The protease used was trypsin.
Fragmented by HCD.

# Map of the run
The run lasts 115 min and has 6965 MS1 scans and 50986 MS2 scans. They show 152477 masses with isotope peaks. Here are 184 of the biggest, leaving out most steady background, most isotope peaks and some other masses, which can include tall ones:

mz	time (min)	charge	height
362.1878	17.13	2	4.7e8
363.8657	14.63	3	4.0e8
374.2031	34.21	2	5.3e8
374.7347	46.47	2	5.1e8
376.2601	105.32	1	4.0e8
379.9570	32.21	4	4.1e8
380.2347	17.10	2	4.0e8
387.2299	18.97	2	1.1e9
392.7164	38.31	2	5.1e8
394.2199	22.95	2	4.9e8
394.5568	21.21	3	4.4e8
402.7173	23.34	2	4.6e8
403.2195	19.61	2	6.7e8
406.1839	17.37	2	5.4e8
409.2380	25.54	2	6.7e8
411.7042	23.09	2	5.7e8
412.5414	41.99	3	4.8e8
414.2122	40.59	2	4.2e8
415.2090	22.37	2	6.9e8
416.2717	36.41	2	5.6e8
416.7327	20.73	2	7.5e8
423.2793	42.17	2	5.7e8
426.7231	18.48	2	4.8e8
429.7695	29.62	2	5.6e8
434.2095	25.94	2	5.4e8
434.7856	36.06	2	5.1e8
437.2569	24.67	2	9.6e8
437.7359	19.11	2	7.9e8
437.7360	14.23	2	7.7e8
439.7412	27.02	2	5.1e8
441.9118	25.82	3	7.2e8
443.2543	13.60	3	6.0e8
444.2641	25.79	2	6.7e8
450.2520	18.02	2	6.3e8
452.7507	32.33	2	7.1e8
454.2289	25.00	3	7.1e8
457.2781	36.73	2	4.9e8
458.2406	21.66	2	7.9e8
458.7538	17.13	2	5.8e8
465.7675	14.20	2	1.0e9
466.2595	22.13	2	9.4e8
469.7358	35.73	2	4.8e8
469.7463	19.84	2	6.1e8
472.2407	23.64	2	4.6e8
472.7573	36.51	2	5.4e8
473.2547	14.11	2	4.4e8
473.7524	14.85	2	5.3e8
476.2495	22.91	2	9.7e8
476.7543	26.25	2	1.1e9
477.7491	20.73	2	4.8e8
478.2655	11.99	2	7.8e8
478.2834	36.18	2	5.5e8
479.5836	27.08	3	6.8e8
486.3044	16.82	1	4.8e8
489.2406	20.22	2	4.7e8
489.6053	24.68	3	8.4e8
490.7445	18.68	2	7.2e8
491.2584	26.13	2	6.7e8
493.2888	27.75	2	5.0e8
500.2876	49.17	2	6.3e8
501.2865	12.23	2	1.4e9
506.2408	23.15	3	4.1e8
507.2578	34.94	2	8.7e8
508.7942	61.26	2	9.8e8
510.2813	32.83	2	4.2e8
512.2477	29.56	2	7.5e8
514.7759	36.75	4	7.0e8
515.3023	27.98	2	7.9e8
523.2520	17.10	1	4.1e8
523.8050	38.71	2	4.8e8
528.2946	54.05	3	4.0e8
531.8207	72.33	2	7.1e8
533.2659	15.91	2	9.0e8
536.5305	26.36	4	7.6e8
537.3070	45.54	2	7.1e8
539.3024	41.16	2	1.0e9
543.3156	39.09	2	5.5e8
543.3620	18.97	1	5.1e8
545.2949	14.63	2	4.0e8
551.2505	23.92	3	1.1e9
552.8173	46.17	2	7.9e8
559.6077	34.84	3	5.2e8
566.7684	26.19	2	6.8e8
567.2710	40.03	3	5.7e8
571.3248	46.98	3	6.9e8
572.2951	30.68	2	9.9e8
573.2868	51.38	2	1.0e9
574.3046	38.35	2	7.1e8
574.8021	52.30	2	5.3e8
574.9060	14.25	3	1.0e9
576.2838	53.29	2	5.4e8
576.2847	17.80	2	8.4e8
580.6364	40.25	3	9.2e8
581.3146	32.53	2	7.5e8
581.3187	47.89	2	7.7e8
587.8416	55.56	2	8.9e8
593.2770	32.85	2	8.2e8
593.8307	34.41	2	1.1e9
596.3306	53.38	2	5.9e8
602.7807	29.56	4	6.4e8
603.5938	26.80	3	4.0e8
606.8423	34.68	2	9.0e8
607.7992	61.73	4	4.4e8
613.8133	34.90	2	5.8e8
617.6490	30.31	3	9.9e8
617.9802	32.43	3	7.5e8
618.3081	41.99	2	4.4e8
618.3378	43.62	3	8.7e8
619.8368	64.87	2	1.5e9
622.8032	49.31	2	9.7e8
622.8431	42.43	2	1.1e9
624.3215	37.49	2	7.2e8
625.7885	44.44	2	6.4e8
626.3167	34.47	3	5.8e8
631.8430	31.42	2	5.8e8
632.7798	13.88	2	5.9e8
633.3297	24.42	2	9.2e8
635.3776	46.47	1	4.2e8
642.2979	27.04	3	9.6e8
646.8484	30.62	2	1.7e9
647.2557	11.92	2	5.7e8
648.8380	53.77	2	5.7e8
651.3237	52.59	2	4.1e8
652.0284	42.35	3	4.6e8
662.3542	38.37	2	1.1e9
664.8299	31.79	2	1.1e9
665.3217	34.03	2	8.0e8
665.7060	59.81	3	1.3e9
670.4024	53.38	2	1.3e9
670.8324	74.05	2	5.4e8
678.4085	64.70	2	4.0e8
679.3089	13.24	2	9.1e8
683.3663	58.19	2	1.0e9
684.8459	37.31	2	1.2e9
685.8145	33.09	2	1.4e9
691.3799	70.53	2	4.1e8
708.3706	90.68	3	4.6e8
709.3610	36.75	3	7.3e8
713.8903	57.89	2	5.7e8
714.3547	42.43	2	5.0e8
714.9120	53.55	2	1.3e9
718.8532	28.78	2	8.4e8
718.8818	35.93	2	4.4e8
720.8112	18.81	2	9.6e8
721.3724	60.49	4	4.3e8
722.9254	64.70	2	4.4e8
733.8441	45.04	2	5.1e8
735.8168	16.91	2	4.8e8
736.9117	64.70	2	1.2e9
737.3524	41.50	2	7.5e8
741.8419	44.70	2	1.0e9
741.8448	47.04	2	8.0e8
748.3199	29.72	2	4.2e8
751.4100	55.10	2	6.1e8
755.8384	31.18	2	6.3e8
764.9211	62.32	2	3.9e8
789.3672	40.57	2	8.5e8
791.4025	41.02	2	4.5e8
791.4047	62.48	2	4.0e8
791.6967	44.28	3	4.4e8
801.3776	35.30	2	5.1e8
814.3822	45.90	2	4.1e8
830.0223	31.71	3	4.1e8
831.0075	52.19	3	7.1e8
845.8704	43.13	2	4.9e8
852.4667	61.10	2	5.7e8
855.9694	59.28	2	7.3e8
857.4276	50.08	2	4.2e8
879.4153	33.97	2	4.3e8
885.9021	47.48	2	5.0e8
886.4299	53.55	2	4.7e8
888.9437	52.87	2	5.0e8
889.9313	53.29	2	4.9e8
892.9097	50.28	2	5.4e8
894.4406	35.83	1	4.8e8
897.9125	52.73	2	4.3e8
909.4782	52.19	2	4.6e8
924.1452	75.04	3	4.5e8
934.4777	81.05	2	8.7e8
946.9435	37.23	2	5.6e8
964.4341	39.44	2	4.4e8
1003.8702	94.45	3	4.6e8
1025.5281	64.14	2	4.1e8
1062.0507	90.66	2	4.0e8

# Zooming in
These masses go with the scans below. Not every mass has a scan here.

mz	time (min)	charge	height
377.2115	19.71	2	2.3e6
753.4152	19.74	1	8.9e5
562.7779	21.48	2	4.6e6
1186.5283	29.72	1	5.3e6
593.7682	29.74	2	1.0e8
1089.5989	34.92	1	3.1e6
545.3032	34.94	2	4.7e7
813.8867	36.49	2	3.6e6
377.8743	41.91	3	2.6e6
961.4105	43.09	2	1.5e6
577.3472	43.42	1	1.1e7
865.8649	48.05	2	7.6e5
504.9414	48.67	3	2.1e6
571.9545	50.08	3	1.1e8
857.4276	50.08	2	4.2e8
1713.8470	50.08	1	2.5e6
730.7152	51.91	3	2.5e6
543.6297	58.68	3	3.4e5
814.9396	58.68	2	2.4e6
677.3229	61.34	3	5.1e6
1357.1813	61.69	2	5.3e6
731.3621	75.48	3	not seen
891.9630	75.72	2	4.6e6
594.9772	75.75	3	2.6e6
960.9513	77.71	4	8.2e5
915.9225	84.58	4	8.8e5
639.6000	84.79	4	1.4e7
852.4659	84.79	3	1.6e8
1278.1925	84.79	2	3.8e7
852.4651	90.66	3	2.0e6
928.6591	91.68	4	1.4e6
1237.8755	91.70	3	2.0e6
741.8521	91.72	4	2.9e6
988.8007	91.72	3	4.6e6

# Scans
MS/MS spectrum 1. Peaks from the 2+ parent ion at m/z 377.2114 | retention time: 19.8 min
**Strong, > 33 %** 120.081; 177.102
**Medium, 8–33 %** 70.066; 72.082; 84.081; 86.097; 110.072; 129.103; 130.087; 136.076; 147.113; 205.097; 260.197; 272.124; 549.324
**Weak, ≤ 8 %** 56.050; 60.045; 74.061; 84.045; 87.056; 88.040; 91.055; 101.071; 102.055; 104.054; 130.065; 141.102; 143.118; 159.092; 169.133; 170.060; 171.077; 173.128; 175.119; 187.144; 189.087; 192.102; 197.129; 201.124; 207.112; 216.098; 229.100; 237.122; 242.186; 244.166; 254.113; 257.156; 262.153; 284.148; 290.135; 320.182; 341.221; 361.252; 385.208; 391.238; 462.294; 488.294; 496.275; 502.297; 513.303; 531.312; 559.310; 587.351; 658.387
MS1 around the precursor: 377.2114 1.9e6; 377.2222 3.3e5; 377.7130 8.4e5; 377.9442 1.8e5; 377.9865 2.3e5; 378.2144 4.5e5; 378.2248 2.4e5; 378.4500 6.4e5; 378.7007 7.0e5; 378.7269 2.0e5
Assigned peaks: 60.045 -> S immonium; 74.061 -> T immonium; 84.081 -> K-NH3 immonium; 86.097 -> L/I immonium; 120.081 -> F immonium; 129.103 -> y1-H2O; 130.087 -> y1-NH3; 147.113 -> y1; 171.077 -> internal-ST-H2O; 177.102 -> a2; 189.087 -> internal-ST; 205.097 -> b2; 242.186 -> y2-H2O; 260.197 -> y2; 272.124 -> internal-STT-H2O; 290.135 -> internal-STT; 462.294 -> y4; 531.312 -> y5-H2O; 549.324 -> y5
Best candidate: GFSTTLK (fairly confident, 95%)

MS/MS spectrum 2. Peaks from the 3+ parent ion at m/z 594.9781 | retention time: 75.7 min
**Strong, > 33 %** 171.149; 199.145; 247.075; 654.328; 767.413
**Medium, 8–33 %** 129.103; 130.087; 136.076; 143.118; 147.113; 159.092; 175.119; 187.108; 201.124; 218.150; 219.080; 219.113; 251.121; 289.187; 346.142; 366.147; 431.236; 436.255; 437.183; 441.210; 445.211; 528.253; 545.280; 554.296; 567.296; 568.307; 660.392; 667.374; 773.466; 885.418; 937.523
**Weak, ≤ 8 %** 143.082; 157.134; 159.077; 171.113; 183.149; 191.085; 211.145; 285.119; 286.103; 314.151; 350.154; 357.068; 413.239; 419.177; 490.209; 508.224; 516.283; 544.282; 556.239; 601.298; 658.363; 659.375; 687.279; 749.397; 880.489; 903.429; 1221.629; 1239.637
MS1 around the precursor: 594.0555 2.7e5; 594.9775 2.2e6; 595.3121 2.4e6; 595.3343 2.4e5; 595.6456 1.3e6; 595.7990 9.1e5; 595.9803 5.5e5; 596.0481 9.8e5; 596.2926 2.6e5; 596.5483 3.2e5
Assigned peaks: 129.103 -> y1-H2O; 130.087 -> y1-NH3; 143.082 -> internal-AA; 143.118 -> internal-GI-CO; 147.113 -> y1; 159.077 -> internal-GT; 171.113 -> internal-GI; 171.149 -> a2; 191.085 -> internal-SM-CO; 199.145 -> b2; 201.124 -> y2-NH3; 218.150 -> y2; 219.080 -> internal-SM; 219.113 -> internal-FA; 247.075 -> internal-MD; 289.187 -> y3; 346.142 -> internal-VMD; 350.154 -> internal-MFA; 366.147 -> internal-SMF; 436.255 -> y4; 437.183 -> internal-SMFA; 445.211 -> b4; 516.283 -> a5; 544.282 -> b5; 567.296 -> y5; 601.298 -> b6; 654.328 -> y6; 749.397 -> y7-H2O; 767.413 -> y7; 880.489 -> y8; 885.418 -> b10-H2O; 903.429 -> b10; 937.523 -> y9; 1221.629 -> y13-H2O; 1239.637 -> y13
Best candidate: VVMDVGSGTGILSMFAAK (confident, 99%)

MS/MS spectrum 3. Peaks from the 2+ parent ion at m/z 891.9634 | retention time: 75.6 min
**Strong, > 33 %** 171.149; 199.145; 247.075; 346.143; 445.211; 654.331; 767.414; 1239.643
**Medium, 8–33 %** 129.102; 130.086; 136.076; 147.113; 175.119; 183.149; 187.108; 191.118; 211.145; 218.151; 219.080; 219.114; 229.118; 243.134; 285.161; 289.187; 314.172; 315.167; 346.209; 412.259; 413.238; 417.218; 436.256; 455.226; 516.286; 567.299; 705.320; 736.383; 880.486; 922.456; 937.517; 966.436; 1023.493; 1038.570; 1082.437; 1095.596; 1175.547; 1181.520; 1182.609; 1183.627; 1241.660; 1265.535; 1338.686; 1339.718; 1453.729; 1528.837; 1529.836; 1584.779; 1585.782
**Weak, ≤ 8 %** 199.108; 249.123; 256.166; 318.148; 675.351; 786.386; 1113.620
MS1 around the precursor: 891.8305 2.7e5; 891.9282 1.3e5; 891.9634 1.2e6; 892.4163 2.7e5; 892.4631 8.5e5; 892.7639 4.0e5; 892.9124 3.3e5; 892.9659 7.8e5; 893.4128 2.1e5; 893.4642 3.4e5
The same neutral mass as scan 2, at another charge and at about the same time. Shared peaks include scan 2's y3, y4, y5, y6, y7, y8, y9 and y13.
Assigned peaks: 129.102 -> y1-H2O; 130.086 -> y1-NH3; 147.113 -> y1; 171.149 -> a2; 191.118 -> internal-FA-CO; 199.145 -> b2; 218.151 -> y2; 219.080 -> internal-SM; 219.114 -> internal-FA; 247.075 -> internal-MD; 289.187 -> y3; 346.143 -> internal-VMD; 417.218 -> a4; 436.256 -> y4; 445.211 -> b4; 567.299 -> y5; 654.331 -> y6; 767.414 -> y7; 880.486 -> y8; 937.517 -> y9; 1038.570 -> y10; 1095.596 -> y11; 1182.609 -> y12; 1239.643 -> y13; 1453.729 -> y15; 1584.779 -> y16; 1585.782 -> y16 iso1
Best candidate: VVMDVGSGTGILSMFAAK (confident, 99%)

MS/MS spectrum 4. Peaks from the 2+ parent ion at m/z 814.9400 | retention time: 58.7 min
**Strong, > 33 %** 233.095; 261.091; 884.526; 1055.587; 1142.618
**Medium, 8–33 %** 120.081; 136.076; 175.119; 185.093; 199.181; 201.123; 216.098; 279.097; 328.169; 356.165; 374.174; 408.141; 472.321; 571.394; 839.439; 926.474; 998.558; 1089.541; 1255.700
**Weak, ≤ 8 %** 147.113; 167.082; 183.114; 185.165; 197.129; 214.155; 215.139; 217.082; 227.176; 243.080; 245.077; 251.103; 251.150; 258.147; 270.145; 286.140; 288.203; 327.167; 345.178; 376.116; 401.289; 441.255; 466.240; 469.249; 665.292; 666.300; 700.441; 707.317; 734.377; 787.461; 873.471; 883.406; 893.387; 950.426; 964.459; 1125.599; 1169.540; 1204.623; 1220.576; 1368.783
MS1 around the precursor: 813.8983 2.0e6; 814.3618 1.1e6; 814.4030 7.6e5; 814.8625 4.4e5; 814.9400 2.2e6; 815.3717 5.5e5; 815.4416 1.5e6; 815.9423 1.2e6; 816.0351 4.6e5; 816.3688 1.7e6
Assigned peaks: 167.082 -> internal-PS-H2O; 175.119 -> y1; 183.114 -> internal-IS-H2O; 185.093 -> internal-PS; 199.181 -> internal-LI-CO; 201.123 -> internal-IS; 217.082 -> internal-SE; 227.176 -> internal-LI; 233.095 -> a2; 243.080 -> b2-H2O; 258.147 -> internal-ISG; 261.091 -> b2; 288.203 -> y2; 356.165 -> b3-H2O; 374.174 -> b3; 401.289 -> y3; 469.249 -> b4-H2O; 472.321 -> y4; 571.394 -> y5; 700.441 -> y6; 787.461 -> y7; 884.526 -> y8; 998.558 -> y9; 1055.587 -> y10; 1125.599 -> y11-NH3; 1142.618 -> y11; 1255.700 -> y12; 1368.783 -> y13
Best candidate: EMLISGNPSEVALLR (confident, 99%)
Another precursor seems to contribute: YDEMYSPYLGSFR [z=2] - 279.097 -> b2; 408.141 -> b3; 466.240 -> y4; 839.439 -> y7; 926.474 -> y8; 1089.541 -> y9; 1220.576 -> y10

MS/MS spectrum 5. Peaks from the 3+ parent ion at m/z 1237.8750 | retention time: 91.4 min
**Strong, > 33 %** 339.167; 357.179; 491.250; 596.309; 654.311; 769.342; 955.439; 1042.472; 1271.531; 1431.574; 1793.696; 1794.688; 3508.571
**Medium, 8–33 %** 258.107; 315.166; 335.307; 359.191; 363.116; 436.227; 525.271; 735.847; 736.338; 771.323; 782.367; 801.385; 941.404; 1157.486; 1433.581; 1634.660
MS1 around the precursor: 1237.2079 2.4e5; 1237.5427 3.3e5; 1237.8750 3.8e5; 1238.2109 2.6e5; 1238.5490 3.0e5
Assigned peaks: 258.107 -> internal-AGE; 339.167 -> b3-H2O; 357.179 -> b3; 359.191 -> y3-H2O; 363.116 -> internal-C[Carbamidomethyl]AM; 436.227 -> b4-H2O; 491.250 -> y4; 525.271 -> b5; 596.309 -> b6; 654.311 -> y5; 769.342 -> y6; 782.367 -> b8; 955.439 -> y8; 1042.472 -> y9; 1157.486 -> y10; 1271.531 -> y11; 1431.574 -> y12; 1793.696 -> y15; 1794.688 -> y15 iso1
Best candidate: EINPAAGEFESLTELAMIC[Carbamidomethyl]AMC[Carbamidomethyl]NDSSVDYNETK selected as M+2 (fairly confident, 90%)

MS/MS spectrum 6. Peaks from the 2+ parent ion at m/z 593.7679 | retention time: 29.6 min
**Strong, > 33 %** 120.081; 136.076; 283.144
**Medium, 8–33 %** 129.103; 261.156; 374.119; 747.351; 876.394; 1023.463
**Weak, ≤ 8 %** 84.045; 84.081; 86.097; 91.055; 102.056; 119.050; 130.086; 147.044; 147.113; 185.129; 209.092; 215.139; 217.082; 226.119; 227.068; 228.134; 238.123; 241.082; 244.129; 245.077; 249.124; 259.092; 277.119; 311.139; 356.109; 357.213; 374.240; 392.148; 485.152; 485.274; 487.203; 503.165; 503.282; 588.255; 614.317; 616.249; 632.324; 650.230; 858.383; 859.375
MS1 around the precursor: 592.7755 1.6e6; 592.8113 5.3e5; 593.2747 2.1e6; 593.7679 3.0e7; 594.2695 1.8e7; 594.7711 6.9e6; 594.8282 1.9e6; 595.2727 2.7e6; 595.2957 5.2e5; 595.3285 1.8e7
Assigned peaks: 84.045 -> E-H2O immonium; 84.081 -> K-NH3 immonium; 86.097 -> L/I immonium; 102.056 -> E immonium; 120.081 -> F immonium; 129.103 -> y1-H2O; 130.086 -> y1-NH3; 136.076 -> Y immonium; 147.113 -> y1; 217.082 -> internal-ED-CO; 227.068 -> internal-ED-H2O; 228.134 -> internal-LN; 241.082 -> internal-EE-H2O; 244.129 -> y2-NH3; 245.077 -> internal-ED; 249.124 -> internal-FE-CO; 259.092 -> internal-EE; 261.156 -> y2; 277.119 -> internal-FE; 283.144 -> a2; 311.139 -> b2; 356.109 -> internal-EDE-H2O; 357.213 -> y3-NH3; 374.119 -> internal-EDE; 374.240 -> y3; 392.148 -> internal-FED; 485.274 -> y4-H2O; 487.203 -> internal-DEEL; 503.165 -> internal-EDEE; 503.282 -> y4; 614.317 -> y5-H2O; 632.324 -> y5; 747.351 -> y6; 858.383 -> y7-H2O; 859.375 -> y7-NH3; 876.394 -> y7; 1023.463 -> y8
Best candidate: YFEDEELNK (confident, 99%)

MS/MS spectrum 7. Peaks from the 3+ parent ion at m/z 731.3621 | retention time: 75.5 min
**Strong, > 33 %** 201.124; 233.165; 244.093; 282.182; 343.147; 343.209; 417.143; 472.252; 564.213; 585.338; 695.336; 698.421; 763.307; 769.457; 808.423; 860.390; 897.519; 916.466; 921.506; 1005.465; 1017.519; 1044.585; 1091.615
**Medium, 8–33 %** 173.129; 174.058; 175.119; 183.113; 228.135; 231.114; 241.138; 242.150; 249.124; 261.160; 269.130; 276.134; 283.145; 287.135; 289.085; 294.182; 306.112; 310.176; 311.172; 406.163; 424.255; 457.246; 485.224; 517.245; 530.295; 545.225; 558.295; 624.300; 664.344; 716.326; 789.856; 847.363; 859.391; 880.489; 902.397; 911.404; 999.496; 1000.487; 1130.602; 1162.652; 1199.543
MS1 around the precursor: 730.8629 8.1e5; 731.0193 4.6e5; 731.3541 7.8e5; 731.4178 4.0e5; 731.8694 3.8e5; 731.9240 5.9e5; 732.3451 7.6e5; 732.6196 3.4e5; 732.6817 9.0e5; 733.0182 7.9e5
Assigned peaks: 310.176 -> y2; 457.246 -> y3; 517.245 -> b5; 558.295 -> y4; 859.391 -> b8; 860.390 -> b8 iso1; 916.466 -> y8; 999.496 -> y9-H2O; 1000.487 -> y9-NH3; 1017.519 -> y9; 1130.602 -> y10
Best candidate: MSAQVPMNMAITGGMLTFYK selected as M+1 (fairly confident, 90%)

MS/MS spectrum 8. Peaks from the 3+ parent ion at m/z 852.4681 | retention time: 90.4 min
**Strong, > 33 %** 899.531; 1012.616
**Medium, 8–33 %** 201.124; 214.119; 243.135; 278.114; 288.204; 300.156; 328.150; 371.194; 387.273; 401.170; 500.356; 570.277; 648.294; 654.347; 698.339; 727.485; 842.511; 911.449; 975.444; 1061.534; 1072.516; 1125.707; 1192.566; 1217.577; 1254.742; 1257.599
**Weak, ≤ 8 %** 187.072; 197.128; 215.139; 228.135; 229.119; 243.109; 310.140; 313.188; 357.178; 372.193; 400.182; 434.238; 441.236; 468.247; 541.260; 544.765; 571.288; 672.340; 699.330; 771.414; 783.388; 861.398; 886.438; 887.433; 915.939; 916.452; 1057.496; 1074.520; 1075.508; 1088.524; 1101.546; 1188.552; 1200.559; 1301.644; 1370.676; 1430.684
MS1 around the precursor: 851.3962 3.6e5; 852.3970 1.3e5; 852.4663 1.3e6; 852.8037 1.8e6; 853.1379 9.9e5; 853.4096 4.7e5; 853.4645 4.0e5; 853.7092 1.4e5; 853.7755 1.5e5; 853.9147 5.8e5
Assigned peaks: 214.119 -> b2; 215.139 -> internal-EL-CO; 228.135 -> internal-NI; 243.135 -> internal-EL; 278.114 -> internal-YN; 288.204 -> y2; 310.140 -> internal-PTE-H2O; 328.150 -> internal-PTE; 357.178 -> internal-NIE; 371.194 -> internal-LEQ; 387.273 -> y3; 400.182 -> internal-LGDN; 441.236 -> internal-PTEL; 500.356 -> y4; 541.260 -> b5; 570.277 -> internal-PTELE; 654.347 -> b6; 698.339 -> internal-PTELEQ; 727.485 -> y6; 783.388 -> b7; 842.511 -> y7; 899.531 -> y8; 911.449 -> b8; 1012.616 -> y9; 1074.520 -> b9; 1125.707 -> y10; 1188.552 -> b10; 1254.742 -> y11; 1301.644 -> b11; 1430.684 -> b12
Best candidate: VNPTELEQYNIEILGDNLIVIR (confident, 99%)

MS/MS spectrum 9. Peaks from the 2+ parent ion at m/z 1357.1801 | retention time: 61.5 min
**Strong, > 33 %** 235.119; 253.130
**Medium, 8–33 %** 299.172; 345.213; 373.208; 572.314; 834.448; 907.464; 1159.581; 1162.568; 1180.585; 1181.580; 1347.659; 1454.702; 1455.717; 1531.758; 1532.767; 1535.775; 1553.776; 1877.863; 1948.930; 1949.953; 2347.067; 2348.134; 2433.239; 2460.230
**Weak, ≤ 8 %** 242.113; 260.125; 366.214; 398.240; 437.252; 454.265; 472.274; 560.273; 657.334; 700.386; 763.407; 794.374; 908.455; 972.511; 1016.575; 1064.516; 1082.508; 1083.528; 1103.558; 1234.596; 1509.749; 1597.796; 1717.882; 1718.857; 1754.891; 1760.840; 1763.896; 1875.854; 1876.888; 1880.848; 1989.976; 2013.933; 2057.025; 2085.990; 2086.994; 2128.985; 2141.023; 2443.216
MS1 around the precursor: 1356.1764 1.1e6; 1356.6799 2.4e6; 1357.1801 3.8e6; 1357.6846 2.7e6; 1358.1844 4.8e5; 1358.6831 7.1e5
Assigned peaks: 299.172 -> b3; 398.240 -> b4; 572.314 -> y5; 763.407 -> b7; 834.448 -> b8; 972.511 -> y9; 1103.558 -> y10; 1162.568 -> b11-H2O; 1180.585 -> b11; 1181.580 -> b11 iso1; 1234.596 -> y11; 1347.659 -> y12; 1531.758 -> y14; 1532.767 -> y14 iso1; 1717.882 -> y16; 1948.930 -> y18; 2085.990 -> y19; 2086.994 -> y19 iso1
Best candidate: GLQVVEHAC[Carbamidomethyl]SVPSLMMGETLPNVSR selected as M+2 (confident, 99%)

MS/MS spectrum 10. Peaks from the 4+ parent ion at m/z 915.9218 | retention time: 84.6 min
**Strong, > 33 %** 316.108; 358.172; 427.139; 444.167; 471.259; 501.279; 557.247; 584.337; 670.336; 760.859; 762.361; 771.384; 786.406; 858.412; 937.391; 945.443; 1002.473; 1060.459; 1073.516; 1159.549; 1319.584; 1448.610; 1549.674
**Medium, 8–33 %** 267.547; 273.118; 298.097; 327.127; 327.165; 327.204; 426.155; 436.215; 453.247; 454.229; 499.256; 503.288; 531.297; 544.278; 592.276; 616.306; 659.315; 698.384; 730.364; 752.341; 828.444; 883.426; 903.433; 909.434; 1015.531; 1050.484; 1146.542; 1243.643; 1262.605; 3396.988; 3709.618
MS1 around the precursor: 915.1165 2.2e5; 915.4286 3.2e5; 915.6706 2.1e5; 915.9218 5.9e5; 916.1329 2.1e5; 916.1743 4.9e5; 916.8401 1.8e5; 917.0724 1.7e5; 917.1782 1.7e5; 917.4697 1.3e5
Assigned peaks: none made
Best candidate: unassigned

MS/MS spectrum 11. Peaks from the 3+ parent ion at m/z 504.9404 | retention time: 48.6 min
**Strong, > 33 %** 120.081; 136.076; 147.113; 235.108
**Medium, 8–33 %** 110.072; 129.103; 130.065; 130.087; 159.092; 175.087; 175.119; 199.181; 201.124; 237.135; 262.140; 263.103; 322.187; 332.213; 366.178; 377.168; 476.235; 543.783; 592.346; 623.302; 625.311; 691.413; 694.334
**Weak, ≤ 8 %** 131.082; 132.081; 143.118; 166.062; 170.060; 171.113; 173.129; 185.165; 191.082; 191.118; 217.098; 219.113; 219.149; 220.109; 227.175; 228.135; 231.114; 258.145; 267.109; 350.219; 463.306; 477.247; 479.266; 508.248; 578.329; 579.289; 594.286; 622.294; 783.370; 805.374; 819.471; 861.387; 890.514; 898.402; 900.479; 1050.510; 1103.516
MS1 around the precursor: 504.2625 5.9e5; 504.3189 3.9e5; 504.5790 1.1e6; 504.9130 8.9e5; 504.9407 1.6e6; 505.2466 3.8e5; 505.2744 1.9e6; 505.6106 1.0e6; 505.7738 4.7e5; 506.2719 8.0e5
Assigned peaks: 110.072 -> H immonium; 120.081 -> F immonium; 129.103 -> y1-H2O; 130.087 -> y1-NH3; 147.113 -> y1; 191.118 -> internal-AF-CO; 199.181 -> a2; 219.113 -> internal-AF; 227.175 -> b2; 228.135 -> internal-VQ; 237.135 -> internal-VH; 262.140 -> y2; 267.109 -> internal-HE; 350.219 -> internal-LVH; 366.178 -> internal-VHE; 377.168 -> y3; 463.306 -> b4; 476.235 -> y4; 592.346 -> b5; 594.286 -> y10^2; 623.302 -> y5; 691.413 -> b6; 694.334 -> y6; 805.374 -> y7-NH3; 819.471 -> b7; 890.514 -> b8; 1050.510 -> y9
Best candidate: LLVHEVQAFVDDK (confident, 99%)

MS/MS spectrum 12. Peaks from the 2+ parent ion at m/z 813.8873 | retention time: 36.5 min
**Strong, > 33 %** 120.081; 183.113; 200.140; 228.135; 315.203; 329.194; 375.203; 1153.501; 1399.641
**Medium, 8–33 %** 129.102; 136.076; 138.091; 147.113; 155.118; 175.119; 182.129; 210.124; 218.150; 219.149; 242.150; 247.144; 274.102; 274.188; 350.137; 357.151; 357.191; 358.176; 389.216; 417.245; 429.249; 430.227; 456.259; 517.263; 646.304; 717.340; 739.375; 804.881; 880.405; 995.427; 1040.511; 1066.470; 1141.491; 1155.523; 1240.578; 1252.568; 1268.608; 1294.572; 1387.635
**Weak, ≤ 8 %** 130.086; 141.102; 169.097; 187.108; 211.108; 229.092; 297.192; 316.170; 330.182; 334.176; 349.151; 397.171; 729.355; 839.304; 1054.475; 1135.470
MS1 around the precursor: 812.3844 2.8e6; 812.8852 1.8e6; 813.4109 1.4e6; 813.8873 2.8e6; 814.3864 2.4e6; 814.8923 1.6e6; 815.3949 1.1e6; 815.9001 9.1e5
Assigned peaks: 120.081 -> F immonium; 129.102 -> y1-H2O; 130.086 -> y1-NH3; 136.076 -> Y immonium; 141.102 -> internal-PA-CO; 147.113 -> y1; 169.097 -> internal-PA; 187.108 -> internal-VS; 200.140 -> a2; 210.124 -> b2-H2O; 211.108 -> b2-NH3; 218.150 -> y2; 219.149 -> internal-VF-CO; 228.135 -> b2; 247.144 -> internal-VF; 274.102 -> internal-SAD; 297.192 -> y3-H2O; 315.203 -> y3; 334.176 -> internal-FVS; 350.137 -> internal-ADY; 357.191 -> b3-H2O; 358.176 -> b3-NH3; 375.203 -> b3; 430.227 -> y4; 456.259 -> b4-H2O; 517.263 -> y5; 646.304 -> y6; 717.340 -> y7; 729.355 -> b7-H2O; 804.881 -> prec-H2O^2; 880.405 -> y8; 995.427 -> y9; 1066.470 -> y10; 1153.501 -> y11; 1252.568 -> y12; 1294.572 -> b12-H2O; 1399.641 -> y13
Best candidate: QVFVSADYAESDPAK (confident, 99%)

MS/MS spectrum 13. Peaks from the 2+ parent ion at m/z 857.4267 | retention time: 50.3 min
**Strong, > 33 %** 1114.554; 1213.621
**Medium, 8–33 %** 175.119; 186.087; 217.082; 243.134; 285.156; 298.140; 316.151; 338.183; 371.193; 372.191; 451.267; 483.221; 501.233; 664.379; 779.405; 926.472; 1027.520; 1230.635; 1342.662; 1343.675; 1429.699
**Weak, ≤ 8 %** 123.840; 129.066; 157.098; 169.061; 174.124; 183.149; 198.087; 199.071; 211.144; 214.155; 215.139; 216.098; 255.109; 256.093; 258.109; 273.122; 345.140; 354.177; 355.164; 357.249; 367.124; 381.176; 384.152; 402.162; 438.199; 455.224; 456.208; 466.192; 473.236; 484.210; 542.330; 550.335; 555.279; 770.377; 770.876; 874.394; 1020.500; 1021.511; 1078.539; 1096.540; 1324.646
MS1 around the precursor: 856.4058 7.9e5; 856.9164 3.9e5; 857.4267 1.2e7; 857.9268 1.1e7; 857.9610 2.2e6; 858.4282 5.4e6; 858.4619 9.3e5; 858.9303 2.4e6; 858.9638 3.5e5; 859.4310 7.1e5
Assigned peaks: 157.098 -> b2; 175.119 -> y1; 186.087 -> internal-GQ; 198.087 -> internal-QS-H2O; 199.071 -> internal-SE-H2O; 216.098 -> internal-QS; 217.082 -> internal-SE; 255.109 -> internal-GQS-H2O; 273.122 -> internal-GQS; 285.156 -> b3; 298.140 -> internal-SEV-H2O; 316.151 -> internal-SEV; 338.183 -> y2; 345.140 -> internal-QSE; 354.177 -> b4-H2O; 355.164 -> b4-NH3; 372.191 -> b4; 402.162 -> internal-GQSE; 451.267 -> y3; 455.224 -> y7-NH3^2; 473.236 -> a5; 483.221 -> b5-H2O; 501.233 -> b5; 550.335 -> y4; 664.379 -> y5; 770.876 -> y13-NH3^2; 779.405 -> y6; 926.472 -> y7; 1027.520 -> y8; 1096.540 -> y9-H2O; 1114.554 -> y9; 1213.621 -> y10; 1324.646 -> y11-H2O; 1342.662 -> y11; 1343.675 -> y11 iso1; 1429.699 -> y12
Best candidate: VGQSEVSTFDNVIYR (confident, 99%)

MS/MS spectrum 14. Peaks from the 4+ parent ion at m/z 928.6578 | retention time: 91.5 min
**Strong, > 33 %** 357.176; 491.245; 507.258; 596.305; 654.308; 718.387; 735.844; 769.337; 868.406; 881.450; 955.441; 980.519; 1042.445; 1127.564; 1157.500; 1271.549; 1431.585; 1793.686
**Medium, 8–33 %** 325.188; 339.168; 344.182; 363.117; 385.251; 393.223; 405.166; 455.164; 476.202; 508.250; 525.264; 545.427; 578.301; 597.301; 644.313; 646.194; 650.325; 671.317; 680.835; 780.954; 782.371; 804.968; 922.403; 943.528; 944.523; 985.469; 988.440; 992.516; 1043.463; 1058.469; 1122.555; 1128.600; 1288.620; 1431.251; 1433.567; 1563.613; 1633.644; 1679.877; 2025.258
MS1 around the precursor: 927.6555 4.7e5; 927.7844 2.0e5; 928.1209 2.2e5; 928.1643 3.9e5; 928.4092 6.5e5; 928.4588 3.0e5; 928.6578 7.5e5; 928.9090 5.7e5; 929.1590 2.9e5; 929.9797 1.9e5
Assigned peaks: 325.188 -> internal-INP; 339.168 -> b3-H2O; 344.182 -> internal-LTE; 357.176 -> b3; 363.117 -> internal-C[Carbamidomethyl]AM; 405.166 -> internal-MIC[Carbamidomethyl]; 476.202 -> internal-AMIC[Carbamidomethyl]; 491.245 -> y4; 507.258 -> b5-H2O; 508.250 -> b5-NH3; 525.264 -> b5; 578.301 -> b6-H2O; 596.305 -> b6; 654.308 -> y5; 769.337 -> y6; 782.371 -> b8; 868.406 -> y7; 955.441 -> y8; 1058.469 -> b10; 1157.500 -> y10; 1271.549 -> y11; 1431.585 -> y12; 1633.644 -> y14; 1793.686 -> y15
Best candidate: EINPAAGEFESLTELAMIC[Carbamidomethyl]AMC[Carbamidomethyl]NDSSVDYNETK selected as M+2 (fairly confident, 90%)

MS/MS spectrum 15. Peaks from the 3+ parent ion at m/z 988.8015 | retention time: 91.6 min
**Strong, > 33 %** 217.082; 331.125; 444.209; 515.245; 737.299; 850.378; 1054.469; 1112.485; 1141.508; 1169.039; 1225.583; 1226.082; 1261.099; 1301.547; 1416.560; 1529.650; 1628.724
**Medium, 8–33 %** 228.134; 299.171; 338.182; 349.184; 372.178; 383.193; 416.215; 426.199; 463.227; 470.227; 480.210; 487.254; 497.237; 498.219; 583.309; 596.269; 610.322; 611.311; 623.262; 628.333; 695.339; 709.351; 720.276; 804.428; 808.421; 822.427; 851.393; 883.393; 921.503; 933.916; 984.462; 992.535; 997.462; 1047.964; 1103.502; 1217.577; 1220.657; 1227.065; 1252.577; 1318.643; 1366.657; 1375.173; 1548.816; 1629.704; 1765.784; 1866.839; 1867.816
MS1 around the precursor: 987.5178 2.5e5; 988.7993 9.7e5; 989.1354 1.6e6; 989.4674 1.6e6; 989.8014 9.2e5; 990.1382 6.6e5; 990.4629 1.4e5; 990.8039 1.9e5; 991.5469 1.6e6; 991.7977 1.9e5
Assigned peaks: 217.082 -> b2; 228.134 -> internal-NL; 299.171 -> internal-NLA; 331.125 -> b3; 338.182 -> internal-VTH; 349.184 -> y3; 372.178 -> internal-IEE; 416.215 -> a4; 426.199 -> b4-H2O; 444.209 -> b4; 463.227 -> y4; 487.254 -> a5; 497.237 -> b5-H2O; 498.219 -> b5-NH3; 515.245 -> b5; 610.322 -> b6-H2O; 611.311 -> b6-NH3; 623.262 -> y5; 628.333 -> b6; 720.276 -> y6-NH3; 737.299 -> y6; 850.378 -> y7; 883.393 -> y15^2; 933.916 -> y16^2; 984.462 -> b18^2; 997.462 -> y8; 1047.964 -> y18^2; 1054.469 -> y9; 1103.502 -> y19-H2O^2; 1112.485 -> y19^2; 1141.508 -> y10; 1169.039 -> y20^2; 1225.583 -> y21^2; 1226.082 -> y21^2 iso1; 1252.577 -> y22-NH3^2; 1261.099 -> y22^2; 1301.547 -> y11; 1318.643 -> b12-H2O; 1416.560 -> y12; 1529.650 -> y13; 1548.816 -> b14; 1628.724 -> y14; 1765.784 -> y15; 1866.839 -> y16
Best candidate: SENLALIEEVTHVLDC[Carbamidomethyl]SGFLNC[Carbamidomethyl]NSSR (confident, 99%)

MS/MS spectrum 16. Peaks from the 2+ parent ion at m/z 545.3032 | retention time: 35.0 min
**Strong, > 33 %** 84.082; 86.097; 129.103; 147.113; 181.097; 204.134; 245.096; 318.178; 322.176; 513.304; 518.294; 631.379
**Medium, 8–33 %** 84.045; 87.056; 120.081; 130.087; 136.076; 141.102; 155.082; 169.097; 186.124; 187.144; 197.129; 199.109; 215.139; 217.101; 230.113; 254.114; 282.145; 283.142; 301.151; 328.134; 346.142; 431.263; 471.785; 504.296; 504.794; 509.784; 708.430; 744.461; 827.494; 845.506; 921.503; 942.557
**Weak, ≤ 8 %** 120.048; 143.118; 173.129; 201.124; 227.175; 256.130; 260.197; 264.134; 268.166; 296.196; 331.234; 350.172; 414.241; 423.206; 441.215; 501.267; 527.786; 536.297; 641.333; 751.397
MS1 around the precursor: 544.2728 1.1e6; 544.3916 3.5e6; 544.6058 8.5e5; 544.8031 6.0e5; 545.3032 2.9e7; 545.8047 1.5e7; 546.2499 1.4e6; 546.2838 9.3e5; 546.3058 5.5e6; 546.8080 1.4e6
Assigned peaks: 84.082 -> K-NH3 immonium; 86.097 -> L/I immonium; 87.056 -> N immonium; 120.048 -> a1; 129.103 -> y1-H2O; 130.087 -> y1-NH3; 147.113 -> y1; 173.129 -> internal-LS-CO; 181.097 -> b2-CH4SO; 186.124 -> y2-H2O; 187.144 -> internal-TI-CO; 197.129 -> internal-TI-H2O; 199.109 -> internal-PT; 201.124 -> internal-LS; 204.134 -> y2; 215.139 -> internal-TI; 217.101 -> a2; 227.175 -> internal-IL; 245.096 -> b2; 282.145 -> b3-CH4SO; 301.151 -> y3-NH3; 318.178 -> y3; 328.134 -> b3-H2O; 346.142 -> b3; 431.263 -> y4; 441.215 -> b4-H2O; 471.785 -> y9^2; 501.267 -> y5-NH3; 513.304 -> prec-CH4SO^2; 518.294 -> y5; 536.297 -> prec-H2O^2; 631.379 -> y6; 641.333 -> b6-H2O; 708.430 -> b7-CH4SO; 744.461 -> y7; 827.494 -> y8-H2O; 845.506 -> y8; 942.557 -> y9
Best candidate: M[Oxidation]PTILSINGK (confident, 99%)

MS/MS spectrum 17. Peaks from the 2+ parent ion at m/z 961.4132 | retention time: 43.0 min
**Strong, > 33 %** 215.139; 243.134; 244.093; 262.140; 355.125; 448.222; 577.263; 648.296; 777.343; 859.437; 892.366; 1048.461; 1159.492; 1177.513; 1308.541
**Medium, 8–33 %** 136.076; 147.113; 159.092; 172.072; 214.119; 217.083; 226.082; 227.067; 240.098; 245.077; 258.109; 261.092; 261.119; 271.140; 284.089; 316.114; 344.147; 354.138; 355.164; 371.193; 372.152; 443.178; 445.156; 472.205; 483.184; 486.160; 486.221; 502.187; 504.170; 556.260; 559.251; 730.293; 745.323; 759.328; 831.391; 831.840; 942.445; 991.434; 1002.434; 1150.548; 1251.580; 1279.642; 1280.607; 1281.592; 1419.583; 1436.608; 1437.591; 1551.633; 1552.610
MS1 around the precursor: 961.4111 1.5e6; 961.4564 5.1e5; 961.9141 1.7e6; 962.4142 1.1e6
Assigned peaks: 147.113 -> y1; 159.092 -> W immonium; 215.139 -> a2; 217.083 -> internal-DE-CO; 227.067 -> internal-DE-H2O; 240.098 -> internal-EQ-H2O; 243.134 -> b2; 244.093 -> internal-QD; 245.077 -> internal-DE; 258.109 -> internal-EQ; 261.092 -> internal-ME; 262.140 -> y2; 316.114 -> internal-DEA; 344.147 -> internal-VDE; 371.193 -> b3; 372.152 -> internal-QDQ; 445.156 -> internal-DEAE; 448.222 -> y3; 486.221 -> b4; 559.251 -> y4-H2O; 577.263 -> y4; 648.296 -> y5; 745.323 -> b6; 759.328 -> y6-H2O; 777.343 -> y6; 831.840 -> y14-NH3^2; 892.366 -> y7; 991.434 -> y8; 1048.461 -> y9; 1159.492 -> y10-H2O; 1177.513 -> y10; 1308.541 -> y11; 1419.583 -> y12-NH3; 1436.608 -> y12; 1551.633 -> y13
Best candidate: LEQDQMEGVDEAEWDK (confident, 99%)

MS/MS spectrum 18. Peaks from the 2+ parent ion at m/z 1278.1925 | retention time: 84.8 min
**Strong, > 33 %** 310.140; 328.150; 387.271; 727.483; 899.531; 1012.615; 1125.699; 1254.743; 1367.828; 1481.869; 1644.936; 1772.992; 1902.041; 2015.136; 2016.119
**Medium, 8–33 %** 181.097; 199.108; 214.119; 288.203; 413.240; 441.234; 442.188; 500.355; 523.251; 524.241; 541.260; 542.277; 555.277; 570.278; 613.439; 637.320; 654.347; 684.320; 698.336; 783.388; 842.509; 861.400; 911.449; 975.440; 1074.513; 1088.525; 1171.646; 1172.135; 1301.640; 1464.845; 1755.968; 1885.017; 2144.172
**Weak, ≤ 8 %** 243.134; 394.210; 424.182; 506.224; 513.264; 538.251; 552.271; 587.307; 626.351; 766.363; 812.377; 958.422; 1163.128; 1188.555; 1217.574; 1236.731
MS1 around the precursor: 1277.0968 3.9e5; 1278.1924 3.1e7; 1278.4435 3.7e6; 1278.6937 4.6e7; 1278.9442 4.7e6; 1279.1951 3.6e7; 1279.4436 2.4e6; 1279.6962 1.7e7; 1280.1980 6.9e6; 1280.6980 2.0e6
Same neutral mass as scan 8, in a different charge state, but 6 min earlier. The peaks in common include that scan's y3, y4, y6, y7, y8, y9, y10 and y11.
Assigned peaks: 181.097 -> internal-PT-H2O; 199.108 -> internal-PT; 214.119 -> b2; 243.134 -> internal-EL; 288.203 -> y2; 310.140 -> internal-PTE-H2O; 328.150 -> internal-PTE; 387.271 -> y3; 394.210 -> b4-H2O; 413.240 -> internal-EILG; 441.234 -> internal-PTEL; 500.355 -> y4; 513.264 -> a5; 523.251 -> b5-H2O; 524.241 -> b5-NH3; 541.260 -> b5; 570.278 -> internal-PTELE; 613.439 -> y5; 626.351 -> a6; 637.320 -> b6-NH3; 654.347 -> b6; 698.336 -> internal-PTELEQ; 727.483 -> y6; 766.363 -> b7-NH3; 783.388 -> b7; 842.509 -> y7; 899.531 -> y8; 911.449 -> b8; 1012.615 -> y9; 1074.513 -> b9; 1125.699 -> y10; 1163.128 -> y20-NH3^2; 1188.555 -> b10; 1236.731 -> y11-H2O; 1254.743 -> y11; 1301.640 -> b11; 1367.828 -> y12; 1464.845 -> y13-NH3; 1481.869 -> y13; 1644.936 -> y14; 1755.968 -> y15-NH3; 1772.992 -> y15; 1885.017 -> y16-NH3; 1902.041 -> y16; 2144.172 -> y18
Best candidate: VNPTELEQYNIEILGDNLIVIR (confident, 99%)

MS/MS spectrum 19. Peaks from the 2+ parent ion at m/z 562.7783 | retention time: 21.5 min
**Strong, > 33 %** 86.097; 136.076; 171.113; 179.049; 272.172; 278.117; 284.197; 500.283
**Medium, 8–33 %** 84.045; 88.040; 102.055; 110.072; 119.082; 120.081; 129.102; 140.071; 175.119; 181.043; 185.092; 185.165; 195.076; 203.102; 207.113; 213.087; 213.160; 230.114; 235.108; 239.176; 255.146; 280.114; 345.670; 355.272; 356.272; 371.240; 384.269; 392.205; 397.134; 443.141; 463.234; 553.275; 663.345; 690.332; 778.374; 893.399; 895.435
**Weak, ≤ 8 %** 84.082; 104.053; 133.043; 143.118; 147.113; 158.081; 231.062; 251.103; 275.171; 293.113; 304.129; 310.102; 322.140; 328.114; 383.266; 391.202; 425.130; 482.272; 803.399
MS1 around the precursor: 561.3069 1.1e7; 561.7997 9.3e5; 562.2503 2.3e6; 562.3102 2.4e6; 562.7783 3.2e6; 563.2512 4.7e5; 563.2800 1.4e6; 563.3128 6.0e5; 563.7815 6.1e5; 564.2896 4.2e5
Assigned peaks: 84.045 -> Q-NH3 immonium; 84.082 -> K-NH3 immonium; 86.097 -> L/I immonium; 104.053 -> M immonium; 129.102 -> y1-H2O; 147.113 -> y1; 213.087 -> b2-NH3; 230.114 -> b2; 275.171 -> y3; 345.670 -> y7-NH3^2; 463.234 -> y5; 690.332 -> y7-NH3; 895.435 -> y9
Best candidate: TQSTMIGMGAK (fairly confident, 90%)

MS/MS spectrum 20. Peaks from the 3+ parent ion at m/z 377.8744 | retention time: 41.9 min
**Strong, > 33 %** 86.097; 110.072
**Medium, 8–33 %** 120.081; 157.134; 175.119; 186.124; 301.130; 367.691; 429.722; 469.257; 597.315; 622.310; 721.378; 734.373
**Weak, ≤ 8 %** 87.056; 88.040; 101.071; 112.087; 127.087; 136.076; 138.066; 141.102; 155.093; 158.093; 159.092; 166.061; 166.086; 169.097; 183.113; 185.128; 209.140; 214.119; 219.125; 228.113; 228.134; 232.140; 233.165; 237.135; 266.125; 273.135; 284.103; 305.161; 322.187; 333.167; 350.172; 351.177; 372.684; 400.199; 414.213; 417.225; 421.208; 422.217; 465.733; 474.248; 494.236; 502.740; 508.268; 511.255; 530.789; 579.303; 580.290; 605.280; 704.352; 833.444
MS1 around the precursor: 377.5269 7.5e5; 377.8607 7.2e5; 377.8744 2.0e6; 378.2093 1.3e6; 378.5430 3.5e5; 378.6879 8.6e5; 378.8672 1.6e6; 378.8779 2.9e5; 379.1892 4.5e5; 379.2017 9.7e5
Assigned peaks: 86.097 -> L/I immonium; 87.056 -> N immonium; 101.071 -> Q immonium; 110.072 -> H immonium; 112.087 -> R-NH3 immonium; 120.081 -> F immonium; 157.134 -> a2; 158.093 -> y1-NH3; 175.119 -> y1; 185.128 -> b2; 186.124 -> internal-NV-CO; 209.140 -> internal-VH-CO; 214.119 -> internal-NV; 228.134 -> internal-LN; 237.135 -> internal-VH; 266.125 -> internal-HQ; 305.161 -> y2-NH3; 322.187 -> y2; 351.177 -> internal-NVH; 367.691 -> y5^2; 417.225 -> y6^2; 465.733 -> y7-NH3^2; 469.257 -> y3; 474.248 -> y7^2; 530.789 -> y8^2; 579.303 -> y4-H2O; 580.290 -> y4-NH3; 597.315 -> y4; 734.373 -> y5; 833.444 -> y6
Best candidate: ALNVHQFFR (confident, 99%)

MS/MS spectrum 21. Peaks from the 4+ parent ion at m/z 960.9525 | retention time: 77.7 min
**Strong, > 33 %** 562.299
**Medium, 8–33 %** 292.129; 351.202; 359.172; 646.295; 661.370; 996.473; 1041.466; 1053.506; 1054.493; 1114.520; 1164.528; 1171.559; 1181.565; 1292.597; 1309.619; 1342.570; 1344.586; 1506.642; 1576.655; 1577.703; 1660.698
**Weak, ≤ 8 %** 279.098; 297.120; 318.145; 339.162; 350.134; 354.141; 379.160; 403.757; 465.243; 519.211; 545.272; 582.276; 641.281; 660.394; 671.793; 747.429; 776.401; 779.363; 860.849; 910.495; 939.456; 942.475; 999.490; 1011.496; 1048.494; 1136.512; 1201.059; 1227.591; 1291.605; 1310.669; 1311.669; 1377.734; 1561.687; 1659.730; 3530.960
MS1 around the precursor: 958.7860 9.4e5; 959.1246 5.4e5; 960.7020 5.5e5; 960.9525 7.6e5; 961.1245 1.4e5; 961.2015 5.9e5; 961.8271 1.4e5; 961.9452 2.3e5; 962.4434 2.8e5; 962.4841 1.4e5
Assigned peaks: 279.098 -> internal-DY; 292.129 -> internal-YQ; 350.134 -> internal-DYA; 351.202 -> y3; 359.172 -> internal-FPN; 379.160 -> internal-YQS; 465.243 -> y4; 545.272 -> y5-NH3; 562.299 -> y5; 582.276 -> y11-H2O^2; 646.295 -> y12-H2O^2; 661.370 -> y6; 776.401 -> y7; 939.456 -> y8; 996.473 -> y9; 1041.466 -> b17^2; 1053.506 -> y10; 1164.528 -> y11-NH3; 1181.565 -> y11; 1291.605 -> y12-H2O; 1292.597 -> y12-NH3; 1309.619 -> y12
Best candidate: LTYQSFPNLLFHC[Carbamidomethyl]ESEDYATIQQGGYDVPNFGK selected as M+2 (fairly confident, 85%) or another sequence or form (doubtful, 15%)

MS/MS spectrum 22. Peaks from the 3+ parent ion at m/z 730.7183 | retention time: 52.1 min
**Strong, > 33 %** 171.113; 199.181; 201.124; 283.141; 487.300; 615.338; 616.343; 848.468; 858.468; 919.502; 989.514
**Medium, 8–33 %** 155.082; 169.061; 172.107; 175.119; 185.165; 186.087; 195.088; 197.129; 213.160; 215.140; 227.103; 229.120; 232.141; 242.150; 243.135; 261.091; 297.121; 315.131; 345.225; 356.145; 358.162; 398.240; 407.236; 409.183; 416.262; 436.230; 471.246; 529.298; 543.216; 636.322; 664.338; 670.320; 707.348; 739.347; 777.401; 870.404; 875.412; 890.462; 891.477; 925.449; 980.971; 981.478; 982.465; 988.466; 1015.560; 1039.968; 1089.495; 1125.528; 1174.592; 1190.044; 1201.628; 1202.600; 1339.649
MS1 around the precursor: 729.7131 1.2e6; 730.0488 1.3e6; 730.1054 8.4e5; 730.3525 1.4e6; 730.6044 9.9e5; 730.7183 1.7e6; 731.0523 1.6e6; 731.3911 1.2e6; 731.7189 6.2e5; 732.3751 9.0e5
Assigned peaks: 155.082 -> internal-PG; 171.113 -> internal-IG; 175.119 -> y1; 185.165 -> a2; 186.087 -> internal-NA; 213.160 -> b2; 215.140 -> internal-EL-CO; 232.141 -> y2; 242.150 -> internal-AIG; 243.135 -> internal-EL; 261.091 -> internal-ME; 283.141 -> internal-PGQ; 345.225 -> y3; 398.240 -> b4; 409.183 -> internal-HEAA; 416.262 -> y4; 436.230 -> internal-NAIH; 487.300 -> y5; 616.343 -> y6; 636.322 -> y12^2; 848.468 -> b8; 858.468 -> y8; 919.502 -> b9; 989.514 -> y9; 1174.592 -> y11; 1201.628 -> b12
Best candidate: LVNAIHEAAPGQMELEAAIGR (confident, 99%)

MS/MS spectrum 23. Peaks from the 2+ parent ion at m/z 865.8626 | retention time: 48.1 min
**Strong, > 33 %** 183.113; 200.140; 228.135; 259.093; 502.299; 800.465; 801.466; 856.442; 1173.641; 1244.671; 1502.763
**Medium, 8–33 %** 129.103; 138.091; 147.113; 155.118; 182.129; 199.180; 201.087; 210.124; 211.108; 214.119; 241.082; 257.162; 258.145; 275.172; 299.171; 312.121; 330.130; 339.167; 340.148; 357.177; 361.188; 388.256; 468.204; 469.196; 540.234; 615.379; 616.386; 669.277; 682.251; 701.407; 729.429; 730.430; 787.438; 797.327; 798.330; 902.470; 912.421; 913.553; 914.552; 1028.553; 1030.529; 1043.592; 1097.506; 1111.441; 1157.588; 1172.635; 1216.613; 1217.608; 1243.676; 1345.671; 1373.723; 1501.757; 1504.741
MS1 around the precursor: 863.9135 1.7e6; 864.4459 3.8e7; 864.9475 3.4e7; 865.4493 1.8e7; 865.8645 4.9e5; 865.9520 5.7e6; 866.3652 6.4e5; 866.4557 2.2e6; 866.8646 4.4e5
Assigned peaks: 129.103 -> y1-H2O; 147.113 -> y1; 214.119 -> b2; 361.188 -> b3; 682.251 -> y5; 1111.441 -> y10
Best candidate: VNFMQSDGGLC[Carbamidomethyl]EMDK (leaning, 70%) or another sequence or form (doubtful, 30%)
Another precursor seems to contribute: QVEEAEELANLNLQK [z=2] - 228.135 -> b2; 275.172 -> y2; 357.177 -> b3; 388.256 -> y3; 502.299 -> y4; 615.379 -> y5; 729.429 -> y6; 800.465 -> y7; 913.553 -> y8

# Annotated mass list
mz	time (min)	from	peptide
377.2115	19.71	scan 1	GFSTTLK
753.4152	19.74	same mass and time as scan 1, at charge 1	GFSTTLK
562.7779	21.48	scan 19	TQSTMIGMGAK
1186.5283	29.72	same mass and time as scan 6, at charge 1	YFEDEELNK
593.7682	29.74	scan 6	YFEDEELNK
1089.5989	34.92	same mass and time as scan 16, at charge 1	M[Oxidation]PTILSINGK
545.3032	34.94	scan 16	M[Oxidation]PTILSINGK
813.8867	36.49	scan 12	QVFVSADYAESDPAK
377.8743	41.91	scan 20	ALNVHQFFR
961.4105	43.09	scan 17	LEQDQMEGVDEAEWDK
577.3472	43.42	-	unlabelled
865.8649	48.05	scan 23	VNFMQSDGGLC[Carbamidomethyl]EMDK (uncertain)
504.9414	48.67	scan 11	LLVHEVQAFVDDK
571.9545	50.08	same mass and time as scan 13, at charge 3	VGQSEVSTFDNVIYR
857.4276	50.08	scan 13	VGQSEVSTFDNVIYR
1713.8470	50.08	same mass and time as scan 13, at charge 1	VGQSEVSTFDNVIYR
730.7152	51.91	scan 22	LVNAIHEAAPGQMELEAAIGR
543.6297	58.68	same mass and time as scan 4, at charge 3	EMLISGNPSEVALLR
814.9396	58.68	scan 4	EMLISGNPSEVALLR
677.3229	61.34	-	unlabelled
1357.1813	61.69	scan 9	GLQVVEHAC[Carbamidomethyl]SVPSLMMGETLPNVSR selected as M+2
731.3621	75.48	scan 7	MSAQVPMNMAITGGMLTFYK selected as M+1
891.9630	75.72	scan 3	VVMDVGSGTGILSMFAAK
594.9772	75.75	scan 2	VVMDVGSGTGILSMFAAK
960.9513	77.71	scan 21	LTYQSFPNLLFHC[Carbamidomethyl]ESEDYATIQQGGYDVPNFGK selected as M+2
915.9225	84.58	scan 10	unlabelled
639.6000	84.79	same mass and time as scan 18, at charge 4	VNPTELEQYNIEILGDNLIVIR
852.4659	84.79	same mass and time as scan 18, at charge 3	VNPTELEQYNIEILGDNLIVIR
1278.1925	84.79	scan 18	VNPTELEQYNIEILGDNLIVIR
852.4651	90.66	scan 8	VNPTELEQYNIEILGDNLIVIR
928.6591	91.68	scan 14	EINPAAGEFESLTELAMIC[Carbamidomethyl]AMC[Carbamidomethyl]NDSSVDYNETK selected as M+2
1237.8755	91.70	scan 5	EINPAAGEFESLTELAMIC[Carbamidomethyl]AMC[Carbamidomethyl]NDSSVDYNETK selected as M+2
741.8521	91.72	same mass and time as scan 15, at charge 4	SENLALIEEVTHVLDC[Carbamidomethyl]SGFLNC[Carbamidomethyl]NSSR
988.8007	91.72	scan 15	SENLALIEEVTHVLDC[Carbamidomethyl]SGFLNC[Carbamidomethyl]NSSR